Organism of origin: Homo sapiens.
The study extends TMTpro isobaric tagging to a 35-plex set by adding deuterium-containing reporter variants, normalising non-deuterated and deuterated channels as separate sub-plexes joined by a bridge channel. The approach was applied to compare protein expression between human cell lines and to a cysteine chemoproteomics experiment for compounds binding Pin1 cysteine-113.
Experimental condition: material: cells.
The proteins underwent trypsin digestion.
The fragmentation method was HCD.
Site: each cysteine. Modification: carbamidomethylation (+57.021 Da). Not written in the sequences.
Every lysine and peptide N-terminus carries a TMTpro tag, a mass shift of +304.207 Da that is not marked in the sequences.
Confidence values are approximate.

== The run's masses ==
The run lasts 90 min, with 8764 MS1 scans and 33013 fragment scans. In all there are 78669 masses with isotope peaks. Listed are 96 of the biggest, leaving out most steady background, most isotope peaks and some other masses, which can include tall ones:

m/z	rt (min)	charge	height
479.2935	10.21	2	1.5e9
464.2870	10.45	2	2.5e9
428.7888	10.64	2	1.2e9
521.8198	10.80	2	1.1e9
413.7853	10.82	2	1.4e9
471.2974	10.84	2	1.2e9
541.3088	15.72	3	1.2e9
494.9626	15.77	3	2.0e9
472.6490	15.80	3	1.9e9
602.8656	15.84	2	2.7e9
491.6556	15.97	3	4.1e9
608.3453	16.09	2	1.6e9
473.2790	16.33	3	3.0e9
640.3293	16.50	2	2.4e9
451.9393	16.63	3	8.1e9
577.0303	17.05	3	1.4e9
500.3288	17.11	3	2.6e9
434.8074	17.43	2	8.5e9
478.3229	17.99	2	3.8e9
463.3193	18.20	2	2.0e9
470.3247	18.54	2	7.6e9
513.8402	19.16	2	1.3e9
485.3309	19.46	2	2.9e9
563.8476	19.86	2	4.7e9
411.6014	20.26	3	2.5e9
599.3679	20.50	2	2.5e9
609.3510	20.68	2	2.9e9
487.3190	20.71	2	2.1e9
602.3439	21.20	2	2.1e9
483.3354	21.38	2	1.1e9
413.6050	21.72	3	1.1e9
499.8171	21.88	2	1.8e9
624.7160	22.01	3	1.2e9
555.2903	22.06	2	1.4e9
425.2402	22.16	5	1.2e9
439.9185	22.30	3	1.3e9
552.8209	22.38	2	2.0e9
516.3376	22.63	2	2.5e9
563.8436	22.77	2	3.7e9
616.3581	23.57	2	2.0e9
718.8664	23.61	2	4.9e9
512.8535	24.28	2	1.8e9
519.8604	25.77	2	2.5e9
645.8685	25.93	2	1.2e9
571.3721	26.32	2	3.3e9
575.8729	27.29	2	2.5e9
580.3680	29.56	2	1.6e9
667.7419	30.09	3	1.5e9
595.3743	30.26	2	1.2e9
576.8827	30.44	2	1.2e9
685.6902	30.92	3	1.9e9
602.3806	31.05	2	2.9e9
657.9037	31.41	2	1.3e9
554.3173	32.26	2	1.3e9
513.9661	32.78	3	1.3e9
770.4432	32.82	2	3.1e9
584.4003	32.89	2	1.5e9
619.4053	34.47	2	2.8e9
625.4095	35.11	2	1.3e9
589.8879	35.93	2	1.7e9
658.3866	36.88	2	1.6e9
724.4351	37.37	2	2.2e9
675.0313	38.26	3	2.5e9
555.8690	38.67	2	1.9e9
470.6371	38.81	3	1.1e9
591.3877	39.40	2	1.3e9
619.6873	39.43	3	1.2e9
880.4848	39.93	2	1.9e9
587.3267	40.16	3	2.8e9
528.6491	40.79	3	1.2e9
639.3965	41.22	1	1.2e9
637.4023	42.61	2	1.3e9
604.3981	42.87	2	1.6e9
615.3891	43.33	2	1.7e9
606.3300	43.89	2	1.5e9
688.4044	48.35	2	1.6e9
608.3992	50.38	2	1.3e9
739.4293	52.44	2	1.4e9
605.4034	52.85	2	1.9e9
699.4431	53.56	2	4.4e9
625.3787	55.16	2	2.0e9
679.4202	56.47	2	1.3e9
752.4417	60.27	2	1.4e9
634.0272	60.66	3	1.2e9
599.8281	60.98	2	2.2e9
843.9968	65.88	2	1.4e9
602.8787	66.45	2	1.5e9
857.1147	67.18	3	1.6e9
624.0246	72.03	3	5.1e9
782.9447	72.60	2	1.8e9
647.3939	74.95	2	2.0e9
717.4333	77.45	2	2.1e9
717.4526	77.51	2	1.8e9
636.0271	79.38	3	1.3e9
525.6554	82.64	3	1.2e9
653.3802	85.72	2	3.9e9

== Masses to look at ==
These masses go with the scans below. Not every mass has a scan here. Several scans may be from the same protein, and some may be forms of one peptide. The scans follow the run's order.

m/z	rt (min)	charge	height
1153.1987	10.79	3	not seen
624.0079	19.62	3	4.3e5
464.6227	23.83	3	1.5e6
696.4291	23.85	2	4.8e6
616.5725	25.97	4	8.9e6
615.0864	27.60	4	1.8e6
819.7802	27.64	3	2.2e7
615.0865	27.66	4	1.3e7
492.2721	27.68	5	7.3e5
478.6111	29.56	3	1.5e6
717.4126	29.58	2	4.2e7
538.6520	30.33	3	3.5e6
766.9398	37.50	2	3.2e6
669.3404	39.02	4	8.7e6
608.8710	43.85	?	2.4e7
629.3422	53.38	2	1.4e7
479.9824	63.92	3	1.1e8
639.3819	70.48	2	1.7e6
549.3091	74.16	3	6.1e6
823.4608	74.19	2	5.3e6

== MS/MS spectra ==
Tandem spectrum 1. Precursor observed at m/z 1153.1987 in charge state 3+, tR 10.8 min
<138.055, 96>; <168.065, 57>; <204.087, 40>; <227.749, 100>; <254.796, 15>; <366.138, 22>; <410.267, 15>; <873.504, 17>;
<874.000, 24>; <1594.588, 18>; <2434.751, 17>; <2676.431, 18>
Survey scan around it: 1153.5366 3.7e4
Marked peaks: no ion series assigned
Suggested sequence: not identified

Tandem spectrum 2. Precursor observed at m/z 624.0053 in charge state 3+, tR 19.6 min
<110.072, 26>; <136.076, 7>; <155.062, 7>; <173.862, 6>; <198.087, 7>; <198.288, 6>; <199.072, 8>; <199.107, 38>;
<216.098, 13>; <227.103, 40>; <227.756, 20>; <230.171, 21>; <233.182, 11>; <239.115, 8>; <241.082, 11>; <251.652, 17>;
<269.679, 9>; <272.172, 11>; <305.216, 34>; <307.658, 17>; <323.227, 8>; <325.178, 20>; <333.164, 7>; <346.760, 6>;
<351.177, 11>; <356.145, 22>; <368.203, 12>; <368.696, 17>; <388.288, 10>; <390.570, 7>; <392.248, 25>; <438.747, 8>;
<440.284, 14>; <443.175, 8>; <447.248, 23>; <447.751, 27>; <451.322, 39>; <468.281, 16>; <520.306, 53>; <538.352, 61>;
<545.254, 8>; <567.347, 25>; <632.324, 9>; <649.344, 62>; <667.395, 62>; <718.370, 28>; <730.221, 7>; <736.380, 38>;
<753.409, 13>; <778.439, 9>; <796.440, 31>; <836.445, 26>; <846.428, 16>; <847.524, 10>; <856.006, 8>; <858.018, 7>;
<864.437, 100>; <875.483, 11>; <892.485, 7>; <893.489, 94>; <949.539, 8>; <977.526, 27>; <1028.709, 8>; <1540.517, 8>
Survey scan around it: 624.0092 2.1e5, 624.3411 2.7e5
Marked peaks: 451.322 -> y1 +K, 538.352 -> y2 +S, 269.679 -> y2(2+), 667.395 -> y3 +E, 796.440 -> y4 +E, 893.489 -> y5 +P, 447.248 -> y5(2+), 392.248 -> b1 +S, 520.306 -> b2 +Q, 649.344 -> b3 +E, 736.380 -> b4 +S, 864.437 -> b5 +Q, 977.526 -> b6 +L, 875.483 -> y5-H2O, 632.324 -> b3-NH3, 718.370 -> b4-H2O, 846.428 -> b5-H2O, 836.445 -> a5, 198.087 -> internal SQ-H2O, 199.107 -> internal PE-CO, 216.098 -> internal SQ, 227.103 -> internal PE, 356.145 -> internal PEE, 443.175 -> internal PEES, 305.216 -> whole tag, 447.751 -> y5(2+) isotope
Suggested sequence: SQESQLPEESK 99%

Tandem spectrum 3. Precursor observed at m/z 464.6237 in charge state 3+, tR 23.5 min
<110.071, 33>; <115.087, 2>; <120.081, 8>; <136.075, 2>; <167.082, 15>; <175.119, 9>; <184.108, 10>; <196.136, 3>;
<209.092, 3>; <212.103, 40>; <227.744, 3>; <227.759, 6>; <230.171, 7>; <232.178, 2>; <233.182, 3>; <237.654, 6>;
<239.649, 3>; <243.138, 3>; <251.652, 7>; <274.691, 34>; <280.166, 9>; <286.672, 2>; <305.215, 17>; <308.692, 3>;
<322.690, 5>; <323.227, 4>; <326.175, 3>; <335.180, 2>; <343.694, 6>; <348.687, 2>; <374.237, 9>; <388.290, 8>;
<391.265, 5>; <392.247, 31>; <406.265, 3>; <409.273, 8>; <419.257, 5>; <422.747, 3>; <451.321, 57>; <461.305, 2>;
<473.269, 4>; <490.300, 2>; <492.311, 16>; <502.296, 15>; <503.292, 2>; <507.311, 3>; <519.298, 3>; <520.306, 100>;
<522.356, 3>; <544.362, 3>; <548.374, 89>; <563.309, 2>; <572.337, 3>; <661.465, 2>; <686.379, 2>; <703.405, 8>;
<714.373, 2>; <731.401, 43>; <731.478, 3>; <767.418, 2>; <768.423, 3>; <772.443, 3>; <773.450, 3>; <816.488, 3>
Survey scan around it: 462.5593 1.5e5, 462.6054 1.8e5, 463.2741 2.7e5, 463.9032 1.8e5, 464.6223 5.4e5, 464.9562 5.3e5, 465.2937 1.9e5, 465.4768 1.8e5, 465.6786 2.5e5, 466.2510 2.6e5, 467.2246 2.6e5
Marked peaks: 451.321 -> y1 +K, 548.374 -> y2 +P, 274.691 -> y2(2+), 661.465 -> y3 +I, 392.247 -> b1 +S, 520.306 -> b2 +Q, 731.401 -> b4 +PN, 502.296 -> b2-H2O, 714.373 -> b4-NH3, 492.311 -> a2, 703.405 -> a4, 184.108 -> internal PN-CO, 212.103 -> internal PN, 305.215 -> whole tag
Suggested sequence: SQPNIPK 95%

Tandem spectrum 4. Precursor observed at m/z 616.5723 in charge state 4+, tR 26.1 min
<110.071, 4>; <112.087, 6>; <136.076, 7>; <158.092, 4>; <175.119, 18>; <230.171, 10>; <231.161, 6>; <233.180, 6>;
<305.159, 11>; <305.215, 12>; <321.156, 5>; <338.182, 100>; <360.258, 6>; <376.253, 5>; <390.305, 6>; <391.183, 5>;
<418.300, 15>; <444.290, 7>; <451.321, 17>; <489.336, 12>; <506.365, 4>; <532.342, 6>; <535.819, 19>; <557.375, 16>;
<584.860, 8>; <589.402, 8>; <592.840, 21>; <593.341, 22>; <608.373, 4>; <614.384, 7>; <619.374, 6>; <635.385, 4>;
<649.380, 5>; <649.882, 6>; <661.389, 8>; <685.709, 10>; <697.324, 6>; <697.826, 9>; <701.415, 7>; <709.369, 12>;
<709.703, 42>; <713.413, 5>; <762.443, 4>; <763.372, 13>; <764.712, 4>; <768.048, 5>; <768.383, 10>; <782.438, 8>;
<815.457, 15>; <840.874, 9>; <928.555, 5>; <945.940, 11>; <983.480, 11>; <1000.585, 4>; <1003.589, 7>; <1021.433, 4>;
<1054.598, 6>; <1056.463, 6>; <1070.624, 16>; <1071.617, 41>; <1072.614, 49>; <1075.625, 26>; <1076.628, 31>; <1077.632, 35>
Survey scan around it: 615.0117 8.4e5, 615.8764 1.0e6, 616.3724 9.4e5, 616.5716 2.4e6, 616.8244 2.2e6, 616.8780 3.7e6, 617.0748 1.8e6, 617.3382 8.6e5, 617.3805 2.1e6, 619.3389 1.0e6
Marked peaks: 175.119 -> y1 +R, 338.182 -> y2 +Y, 305.159 -> y4(2+) +RD, 391.183 -> y6(2+) +GD, 697.324 -> y11(2+), 231.161 -> b1(2+) +R, 1070.624 -> b7, 535.819 -> b7(2+), 592.840 -> b8(2+) +N, 649.380 -> b9(2+) +I, 713.413 -> b10(2+) +Q, 709.369 -> b16(3+), 158.092 -> y1-NH3, 321.156 -> y2-NH3, 1021.433 -> y8-NH3, 557.375 -> b2-NH3, 112.087 -> imm R-NH3, 136.076 -> imm Y, 305.215 -> whole tag, 593.341 -> b8(2+) isotope, 649.882 -> b9(2+) isotope, 697.826 -> y11(2+) isotope
Suggested sequence: RIPLGNDNIQQEGDRDYR 99%

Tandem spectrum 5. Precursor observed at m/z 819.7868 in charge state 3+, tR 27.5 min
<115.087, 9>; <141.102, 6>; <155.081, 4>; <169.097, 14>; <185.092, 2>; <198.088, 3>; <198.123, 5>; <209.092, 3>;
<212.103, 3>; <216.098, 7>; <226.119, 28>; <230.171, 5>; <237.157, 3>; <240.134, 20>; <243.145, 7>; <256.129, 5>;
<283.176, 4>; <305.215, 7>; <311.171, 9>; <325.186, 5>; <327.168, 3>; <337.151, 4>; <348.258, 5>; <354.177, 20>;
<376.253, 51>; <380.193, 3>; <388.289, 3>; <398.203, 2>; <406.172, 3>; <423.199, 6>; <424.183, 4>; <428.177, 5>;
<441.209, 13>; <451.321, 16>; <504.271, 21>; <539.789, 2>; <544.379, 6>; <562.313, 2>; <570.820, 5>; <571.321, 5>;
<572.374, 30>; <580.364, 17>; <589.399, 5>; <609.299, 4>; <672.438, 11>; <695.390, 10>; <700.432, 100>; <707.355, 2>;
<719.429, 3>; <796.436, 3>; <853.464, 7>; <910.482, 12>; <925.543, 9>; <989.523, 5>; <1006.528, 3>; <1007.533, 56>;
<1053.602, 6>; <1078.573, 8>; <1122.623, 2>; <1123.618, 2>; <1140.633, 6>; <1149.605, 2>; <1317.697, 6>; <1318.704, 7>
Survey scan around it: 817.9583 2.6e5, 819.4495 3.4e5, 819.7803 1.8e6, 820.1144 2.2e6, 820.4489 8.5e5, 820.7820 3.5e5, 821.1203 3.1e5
Marked peaks: 451.321 -> y1 +K, 580.364 -> y2 +E, 695.390 -> y3 +D, 796.436 -> y4 +T, 853.464 -> y5 +G, 910.482 -> y6 +G, 1007.533 -> y7 +P, 504.271 -> y7(2+), 1078.573 -> y8 +A, 539.789 -> y8(2+), 1149.605 -> y9 +A, 1317.697 -> y11 +PA, 376.253 -> b1 +A, 572.374 -> b3 +PV, 700.432 -> b4 +Q, 925.543 -> b6 +PQ, 1053.602 -> b7 +Q, 1140.633 -> b8 +S, 989.523 -> y7-H2O, 1122.623 -> b8-H2O, 348.258 -> a1, 544.379 -> a3, 672.438 -> a4, 141.102 -> internal PA-CO, 155.081 -> internal PG, 169.097 -> internal PA, 185.092 -> internal SP, 198.088 -> internal QS-H2O, 198.123 -> internal QP-CO, 212.103 -> internal PGG, 216.098 -> internal QS, 226.119 -> internal QP, 240.134 -> internal PAA, 256.129 -> internal SPA, 311.171 -> internal PAAA, 325.186 -> internal PVQ, 327.168 -> internal SPAA, 354.177 -> internal QPQ, 428.177 -> internal PGGTD, 441.209 -> internal PQQS, 609.299 -> internal PQQSPA, 305.215 -> whole tag, 1123.618 -> b8-H2O isotope, 1318.704 -> y11 isotope
Suggested sequence: APVQPQQSPAAAPGGTDEK 90%

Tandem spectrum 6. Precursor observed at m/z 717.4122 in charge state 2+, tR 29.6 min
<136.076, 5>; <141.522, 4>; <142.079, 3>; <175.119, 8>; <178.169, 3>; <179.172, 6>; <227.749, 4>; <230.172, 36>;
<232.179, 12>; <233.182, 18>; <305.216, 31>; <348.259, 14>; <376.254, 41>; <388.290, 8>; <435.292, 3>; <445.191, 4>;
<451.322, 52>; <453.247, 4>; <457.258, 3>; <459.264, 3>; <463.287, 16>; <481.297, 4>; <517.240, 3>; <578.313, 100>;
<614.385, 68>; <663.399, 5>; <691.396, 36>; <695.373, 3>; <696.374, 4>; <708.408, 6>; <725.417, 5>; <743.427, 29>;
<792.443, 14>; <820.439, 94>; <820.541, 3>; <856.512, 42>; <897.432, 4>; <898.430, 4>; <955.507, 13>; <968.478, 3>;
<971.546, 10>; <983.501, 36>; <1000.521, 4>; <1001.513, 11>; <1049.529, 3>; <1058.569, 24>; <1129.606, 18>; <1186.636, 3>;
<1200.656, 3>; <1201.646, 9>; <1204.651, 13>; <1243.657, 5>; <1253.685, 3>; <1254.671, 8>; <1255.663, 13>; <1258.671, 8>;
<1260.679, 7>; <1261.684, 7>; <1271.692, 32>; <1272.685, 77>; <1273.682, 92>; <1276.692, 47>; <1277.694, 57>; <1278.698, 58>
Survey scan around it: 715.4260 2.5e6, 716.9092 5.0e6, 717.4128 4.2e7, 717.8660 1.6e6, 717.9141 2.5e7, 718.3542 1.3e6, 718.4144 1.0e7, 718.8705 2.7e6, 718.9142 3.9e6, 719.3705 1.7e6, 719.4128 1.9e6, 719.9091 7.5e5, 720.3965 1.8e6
Marked peaks: 451.322 -> y1 +K, 614.385 -> y2 +Y, 743.427 -> y3 +E, 856.512 -> y4 +L, 971.546 -> y5 +D, 1058.569 -> y6 +S, 376.254 -> b1 +A, 463.287 -> b2 +S, 578.313 -> b3 +D, 691.396 -> b4 +L, 820.439 -> b5 +E, 983.501 -> b6 +Y, 725.417 -> y3-H2O, 348.259 -> a1, 435.292 -> a2, 663.399 -> a4, 792.443 -> a5, 955.507 -> a6, 708.408 -> parent-H2O(2+), 445.191 -> internal SDLE, 136.076 -> imm Y, 305.216 -> whole tag
Suggested sequence: ASDLEYK 99%

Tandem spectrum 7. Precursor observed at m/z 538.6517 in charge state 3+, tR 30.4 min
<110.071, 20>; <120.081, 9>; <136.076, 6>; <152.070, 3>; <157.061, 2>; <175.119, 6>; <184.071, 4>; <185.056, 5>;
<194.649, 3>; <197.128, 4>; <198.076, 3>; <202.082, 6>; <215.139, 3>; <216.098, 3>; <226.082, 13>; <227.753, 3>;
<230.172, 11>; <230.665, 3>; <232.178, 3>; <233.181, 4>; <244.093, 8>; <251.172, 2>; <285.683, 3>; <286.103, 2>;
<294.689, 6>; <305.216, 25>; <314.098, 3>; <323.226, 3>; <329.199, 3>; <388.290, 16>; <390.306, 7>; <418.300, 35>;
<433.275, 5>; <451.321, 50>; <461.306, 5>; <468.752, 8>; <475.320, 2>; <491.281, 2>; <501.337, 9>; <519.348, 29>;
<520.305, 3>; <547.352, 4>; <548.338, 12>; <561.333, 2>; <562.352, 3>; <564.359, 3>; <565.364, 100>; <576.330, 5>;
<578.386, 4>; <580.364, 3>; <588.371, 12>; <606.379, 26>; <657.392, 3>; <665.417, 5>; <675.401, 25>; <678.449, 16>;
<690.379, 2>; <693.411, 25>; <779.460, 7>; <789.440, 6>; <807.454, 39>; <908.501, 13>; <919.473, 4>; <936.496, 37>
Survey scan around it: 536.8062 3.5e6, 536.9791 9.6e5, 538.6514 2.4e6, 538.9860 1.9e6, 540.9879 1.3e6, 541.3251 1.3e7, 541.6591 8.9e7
Marked peaks: 451.321 -> y1 +K, 565.364 -> y2 +N, 678.449 -> y3 +I, 418.300 -> b1 +L, 519.348 -> b2 +T, 606.379 -> b3 +S, 693.411 -> b4 +S, 807.454 -> b5 +N, 936.496 -> b6 +E, 547.352 -> y2-H2O, 548.338 -> y2-NH3, 501.337 -> b2-H2O, 588.371 -> b3-H2O, 675.401 -> b4-H2O, 789.440 -> b5-H2O, 919.473 -> b6-NH3, 390.306 -> a1, 578.386 -> a3, 665.417 -> a4, 779.460 -> a5, 908.501 -> a6, 184.071 -> internal SN-H2O, 202.082 -> internal SN, 216.098 -> internal NE-CO, 226.082 -> internal NE-H2O, 244.093 -> internal NE, 305.216 -> whole tag
Suggested sequence: LTSSNEINK 99%

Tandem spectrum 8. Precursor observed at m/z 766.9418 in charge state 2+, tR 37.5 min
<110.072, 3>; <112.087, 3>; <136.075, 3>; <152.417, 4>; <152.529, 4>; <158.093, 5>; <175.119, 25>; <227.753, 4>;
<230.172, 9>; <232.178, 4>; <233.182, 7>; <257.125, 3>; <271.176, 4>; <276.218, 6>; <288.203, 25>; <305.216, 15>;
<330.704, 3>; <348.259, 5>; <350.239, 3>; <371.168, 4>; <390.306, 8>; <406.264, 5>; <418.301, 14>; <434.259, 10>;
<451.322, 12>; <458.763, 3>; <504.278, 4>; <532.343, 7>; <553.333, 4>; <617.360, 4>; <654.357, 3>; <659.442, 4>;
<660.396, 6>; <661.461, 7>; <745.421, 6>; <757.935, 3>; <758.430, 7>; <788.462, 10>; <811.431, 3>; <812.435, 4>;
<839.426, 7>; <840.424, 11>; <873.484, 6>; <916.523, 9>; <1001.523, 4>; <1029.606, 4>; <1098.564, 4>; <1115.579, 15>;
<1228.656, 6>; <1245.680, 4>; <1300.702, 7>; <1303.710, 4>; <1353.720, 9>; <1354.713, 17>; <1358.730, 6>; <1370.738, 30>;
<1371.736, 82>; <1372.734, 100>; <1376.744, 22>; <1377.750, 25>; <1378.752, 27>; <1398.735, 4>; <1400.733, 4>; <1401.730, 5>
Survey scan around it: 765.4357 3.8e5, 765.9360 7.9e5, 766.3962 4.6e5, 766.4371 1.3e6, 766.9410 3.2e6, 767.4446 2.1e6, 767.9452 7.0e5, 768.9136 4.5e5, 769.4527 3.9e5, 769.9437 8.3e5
Marked peaks: 175.119 -> y1 +R, 288.203 -> y2 +L, 504.278 -> y4 +SE, 617.360 -> y5 +L, 745.421 -> y6 +Q, 873.484 -> y7 +Q, 1001.523 -> y8 +Q, 1115.579 -> y9 +N, 418.301 -> b1 +L, 532.343 -> b2 +N, 660.396 -> b3 +Q, 788.462 -> b4 +Q, 916.523 -> b5 +Q, 1029.606 -> b6 +L, 1245.680 -> b8 +SE, 158.093 -> y1-NH3, 271.176 -> y2-NH3, 1098.564 -> y9-NH3, 1228.656 -> b8-NH3, 390.306 -> a1, 757.935 -> parent-H2O(2+), 758.430 -> parent-NH3(2+), 371.168 -> internal NQQ, 112.087 -> imm R-NH3, 305.216 -> whole tag
Suggested sequence: LNQQQLSELR 99%

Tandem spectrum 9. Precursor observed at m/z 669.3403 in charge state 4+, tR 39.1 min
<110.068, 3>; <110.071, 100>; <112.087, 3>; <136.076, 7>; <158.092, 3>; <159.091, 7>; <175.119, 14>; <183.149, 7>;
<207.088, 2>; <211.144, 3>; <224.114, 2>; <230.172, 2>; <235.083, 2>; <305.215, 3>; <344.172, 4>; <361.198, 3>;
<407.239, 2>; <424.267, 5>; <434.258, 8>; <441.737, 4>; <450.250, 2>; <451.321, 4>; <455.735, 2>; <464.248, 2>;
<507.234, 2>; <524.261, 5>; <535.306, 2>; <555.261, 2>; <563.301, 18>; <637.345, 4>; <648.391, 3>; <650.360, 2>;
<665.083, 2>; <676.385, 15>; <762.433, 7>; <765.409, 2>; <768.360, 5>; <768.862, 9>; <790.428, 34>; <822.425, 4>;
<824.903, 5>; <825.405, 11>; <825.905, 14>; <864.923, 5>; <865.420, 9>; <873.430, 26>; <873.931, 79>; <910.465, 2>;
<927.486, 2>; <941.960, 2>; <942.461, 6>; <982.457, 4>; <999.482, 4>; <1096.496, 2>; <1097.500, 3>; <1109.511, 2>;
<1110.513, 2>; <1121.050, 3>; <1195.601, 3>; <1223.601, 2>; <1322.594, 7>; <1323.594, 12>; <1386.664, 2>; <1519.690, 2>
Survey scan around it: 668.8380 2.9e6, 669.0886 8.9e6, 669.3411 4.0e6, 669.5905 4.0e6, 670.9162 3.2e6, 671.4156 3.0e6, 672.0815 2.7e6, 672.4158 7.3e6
Marked peaks: 175.119 -> y1 +R, 361.198 -> y2 +W, 524.261 -> y3 +Y, 637.345 -> y4 +I, 765.409 -> y5 +Q, 822.425 -> y6 +G, 982.457 -> y7 +C, 1096.496 -> y8 +N, 1322.594 -> y10 +PE, 768.360 -> y12(2+) +GR, 824.903 -> y13(2+) +L, 873.430 -> y14(2+) +P, 941.960 -> y15(2+) +H, 434.258 -> b1 +E, 563.301 -> b2 +E, 676.385 -> b3 +L, 790.428 -> b4 +N, 927.486 -> b5 +H, 464.248 -> b5(2+), 158.092 -> y1-NH3, 344.172 -> y2-NH3, 507.234 -> y3-NH3, 864.923 -> y14-NH3(2+), 910.465 -> b5-NH3, 455.735 -> b5-NH3(2+), 535.306 -> a2, 648.391 -> a3, 762.433 -> a4, 183.149 -> internal PL-CO, 211.144 -> internal PL, 424.267 -> internal PLGR, 650.360 -> internal PLGRPE, 110.071 -> imm H, 112.087 -> imm R-NH3, 136.076 -> imm Y, 159.091 -> imm W, 305.215 -> whole tag, 768.862 -> y12(2+) isotope, 825.405 -> y13(2+) isotope, 825.905 -> y13(2+) 2nd isotope, 865.420 -> y14-NH3(2+) isotope, 873.931 -> y14(2+) isotope, 942.461 -> y15(2+) isotope, 1097.500 -> y8 isotope, 1323.594 -> y10 isotope
Suggested sequence: EELNHPLGRPENCGQIYWR isolated at M+2 99%

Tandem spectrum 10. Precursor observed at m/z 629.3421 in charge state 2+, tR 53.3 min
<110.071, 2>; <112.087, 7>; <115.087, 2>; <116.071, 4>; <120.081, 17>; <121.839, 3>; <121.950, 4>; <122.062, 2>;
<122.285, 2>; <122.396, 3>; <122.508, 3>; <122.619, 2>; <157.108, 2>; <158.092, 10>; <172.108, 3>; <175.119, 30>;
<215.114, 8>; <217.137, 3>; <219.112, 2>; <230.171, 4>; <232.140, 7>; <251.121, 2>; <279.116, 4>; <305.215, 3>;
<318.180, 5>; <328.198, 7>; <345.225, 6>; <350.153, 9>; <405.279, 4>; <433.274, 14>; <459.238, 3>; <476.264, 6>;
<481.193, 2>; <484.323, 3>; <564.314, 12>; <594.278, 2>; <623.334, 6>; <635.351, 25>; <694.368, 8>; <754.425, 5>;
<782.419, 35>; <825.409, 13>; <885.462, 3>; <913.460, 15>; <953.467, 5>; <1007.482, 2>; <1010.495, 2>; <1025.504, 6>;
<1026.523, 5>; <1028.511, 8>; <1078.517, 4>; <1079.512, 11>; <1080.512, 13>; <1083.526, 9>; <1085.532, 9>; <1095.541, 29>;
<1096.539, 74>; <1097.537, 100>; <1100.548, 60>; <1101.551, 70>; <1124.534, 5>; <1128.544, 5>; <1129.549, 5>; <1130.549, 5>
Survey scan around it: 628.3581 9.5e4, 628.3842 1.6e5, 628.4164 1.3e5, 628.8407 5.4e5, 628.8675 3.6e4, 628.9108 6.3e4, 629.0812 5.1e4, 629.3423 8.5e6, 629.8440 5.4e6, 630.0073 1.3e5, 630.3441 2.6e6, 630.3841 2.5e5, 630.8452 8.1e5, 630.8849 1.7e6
Marked peaks: 175.119 -> y1 +R, 232.140 -> y2 +G, 345.225 -> y3 +L, 476.264 -> y4 +M, 623.334 -> y5 +F, 694.368 -> y6 +A, 825.409 -> y7 +M, 433.274 -> b1 +Q, 564.314 -> b2 +M, 635.351 -> b3 +A, 782.419 -> b4 +F, 913.460 -> b5 +M, 157.108 -> y1-H2O, 158.092 -> y1-NH3, 215.114 -> y2-NH3, 328.198 -> y3-NH3, 459.238 -> y4-NH3, 405.279 -> a1, 754.425 -> a4, 885.462 -> a5, 350.153 -> internal MAF, 481.193 -> internal MAFM, 112.087 -> imm R-NH3, 120.081 -> imm F, 305.215 -> whole tag
Suggested sequence: QMAFMLGR 99%

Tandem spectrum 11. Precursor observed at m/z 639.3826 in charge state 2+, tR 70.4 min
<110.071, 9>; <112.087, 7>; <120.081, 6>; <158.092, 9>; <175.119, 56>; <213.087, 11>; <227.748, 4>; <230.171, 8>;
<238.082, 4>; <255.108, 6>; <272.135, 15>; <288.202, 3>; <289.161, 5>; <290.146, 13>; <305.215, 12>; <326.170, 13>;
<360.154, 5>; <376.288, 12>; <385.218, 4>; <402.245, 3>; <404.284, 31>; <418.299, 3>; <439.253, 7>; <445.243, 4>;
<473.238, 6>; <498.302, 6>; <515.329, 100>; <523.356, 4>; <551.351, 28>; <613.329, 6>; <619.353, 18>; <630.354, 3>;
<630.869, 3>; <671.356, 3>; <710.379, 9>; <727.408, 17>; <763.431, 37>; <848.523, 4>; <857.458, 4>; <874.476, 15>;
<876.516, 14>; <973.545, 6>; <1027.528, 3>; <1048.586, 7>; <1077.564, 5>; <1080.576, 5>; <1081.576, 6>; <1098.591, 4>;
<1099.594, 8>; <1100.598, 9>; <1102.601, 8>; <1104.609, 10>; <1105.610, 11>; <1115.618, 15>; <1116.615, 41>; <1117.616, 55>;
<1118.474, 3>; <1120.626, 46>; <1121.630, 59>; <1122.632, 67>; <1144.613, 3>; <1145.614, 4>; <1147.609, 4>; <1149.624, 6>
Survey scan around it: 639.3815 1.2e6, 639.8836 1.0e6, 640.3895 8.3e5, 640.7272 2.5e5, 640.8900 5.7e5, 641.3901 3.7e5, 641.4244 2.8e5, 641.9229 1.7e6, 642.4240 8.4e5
Marked peaks: 175.119 -> y1 +R, 289.161 -> y2 +N, 402.245 -> y3 +L, 515.329 -> y4 +L, 630.354 -> y5 +D, 727.408 -> y6 +P, 874.476 -> y7 +F, 404.284 -> b1 +V, 551.351 -> b2 +F, 763.431 -> b4 +PD, 876.516 -> b5 +L, 158.092 -> y1-NH3, 272.135 -> y2-NH3, 385.218 -> y3-NH3, 498.302 -> y4-NH3, 613.329 -> y5-NH3, 710.379 -> y6-NH3, 857.458 -> y7-NH3, 376.288 -> a1, 523.356 -> a2, 848.523 -> a5, 630.869 -> parent-NH3(2+), 213.087 -> internal PD, 326.170 -> internal PDL, 360.154 -> internal FPD, 439.253 -> internal PDLL, 473.238 -> internal FPDL, 112.087 -> imm R-NH3, 120.081 -> imm F, 305.215 -> whole tag
Suggested sequence: VFPDLLNR 99%

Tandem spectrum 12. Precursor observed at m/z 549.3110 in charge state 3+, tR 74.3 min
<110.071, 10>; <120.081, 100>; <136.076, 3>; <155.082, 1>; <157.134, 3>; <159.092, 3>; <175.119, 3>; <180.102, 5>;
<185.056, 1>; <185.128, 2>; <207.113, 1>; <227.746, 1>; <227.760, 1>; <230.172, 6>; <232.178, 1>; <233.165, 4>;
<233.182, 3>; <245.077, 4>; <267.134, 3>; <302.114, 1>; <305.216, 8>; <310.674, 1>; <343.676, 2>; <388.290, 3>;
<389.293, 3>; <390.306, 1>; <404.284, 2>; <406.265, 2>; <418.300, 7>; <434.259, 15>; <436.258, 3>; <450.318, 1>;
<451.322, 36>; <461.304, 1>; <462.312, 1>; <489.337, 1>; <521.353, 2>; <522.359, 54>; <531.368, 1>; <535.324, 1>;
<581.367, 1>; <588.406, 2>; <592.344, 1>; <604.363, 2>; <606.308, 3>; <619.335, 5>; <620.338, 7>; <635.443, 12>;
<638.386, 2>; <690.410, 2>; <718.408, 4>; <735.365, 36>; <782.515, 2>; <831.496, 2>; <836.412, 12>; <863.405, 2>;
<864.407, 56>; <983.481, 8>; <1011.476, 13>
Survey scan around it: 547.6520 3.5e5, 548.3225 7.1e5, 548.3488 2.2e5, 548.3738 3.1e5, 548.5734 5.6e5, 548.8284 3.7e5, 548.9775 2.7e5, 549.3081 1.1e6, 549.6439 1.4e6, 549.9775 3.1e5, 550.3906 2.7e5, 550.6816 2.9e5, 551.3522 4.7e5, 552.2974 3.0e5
Marked peaks: 451.322 -> y1 +K, 522.359 -> y2 +A, 635.443 -> y3 +L, 782.515 -> y4 +F, 434.259 -> b1 +E, 620.338 -> b2 +W, 735.365 -> b3 +D, 864.407 -> b4 +E, 1011.476 -> b5 +F, 406.265 -> a1, 592.344 -> a2, 836.412 -> a4, 983.481 -> a5, 157.134 -> internal LA-CO, 185.128 -> internal LA, 245.077 -> internal DE, 302.114 -> internal WD, 120.081 -> imm F, 159.092 -> imm W, 305.216 -> whole tag
Suggested sequence: EWDEFLAK 99%

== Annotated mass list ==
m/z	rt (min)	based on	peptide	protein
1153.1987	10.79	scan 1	unknown	-
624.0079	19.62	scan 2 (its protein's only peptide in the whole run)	SQESQLPEESK	BAP1 (rests on one peptide)
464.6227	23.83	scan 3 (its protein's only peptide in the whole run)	SQPNIPK	DHCR7 (rests on one peptide)
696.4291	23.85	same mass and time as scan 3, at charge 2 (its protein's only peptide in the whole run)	SQPNIPK	DHCR7 (rests on one peptide)
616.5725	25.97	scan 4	RIPLGNDNIQQEGDRDYR	SCAF8
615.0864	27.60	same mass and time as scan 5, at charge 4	APVQPQQSPAAAPGGTDEK	PSMD2
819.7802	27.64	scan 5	APVQPQQSPAAAPGGTDEK	PSMD2
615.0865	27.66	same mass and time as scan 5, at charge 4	APVQPQQSPAAAPGGTDEK	PSMD2
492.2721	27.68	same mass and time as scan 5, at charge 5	APVQPQQSPAAAPGGTDEK	PSMD2
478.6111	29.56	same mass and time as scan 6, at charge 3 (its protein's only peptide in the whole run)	ASDLEYK	UTP6 (rests on one peptide)
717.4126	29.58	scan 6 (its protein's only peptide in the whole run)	ASDLEYK	UTP6 (rests on one peptide)
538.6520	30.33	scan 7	LTSSNEINK	SCAF8
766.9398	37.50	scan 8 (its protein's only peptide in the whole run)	LNQQQLSELR	HOOK2 (rests on one peptide)
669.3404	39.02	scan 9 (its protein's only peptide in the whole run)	EELNHPLGRPENCGQIYWR isolated at M+2	UTP6 (rests on one peptide)
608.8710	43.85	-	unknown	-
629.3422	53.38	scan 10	QMAFMLGR	PSMD2
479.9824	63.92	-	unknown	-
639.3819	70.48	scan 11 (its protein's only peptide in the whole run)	VFPDLLNR	MAGEE1 (rests on one peptide)
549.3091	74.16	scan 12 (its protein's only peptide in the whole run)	EWDEFLAK	CHAF1A (rests on one peptide)
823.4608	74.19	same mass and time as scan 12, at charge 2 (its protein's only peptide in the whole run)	EWDEFLAK	CHAF1A (rests on one peptide)

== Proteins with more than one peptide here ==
- Scans 4 and 7: 2 peptides of SR-related and CTD-associated factor 8 (SCAF8, Q9UPN6). These scans cover residues 1000-1017 and 1240-1248 of its 1271 residues.
- Scans 5 and 10: 2 peptides of 26S proteasome non-ATPase regulatory subunit 2 (PSMD2, Q13200). These scans cover residues 9-27 and 293-300 of its 908 residues.
- Scans 6 and 9: 2 peptides of U3 small nucleolar RNA-associated protein 6 homolog (UTP6, Q9NYH9). These scans cover residues 37-43 and 554-572 of its 597 residues.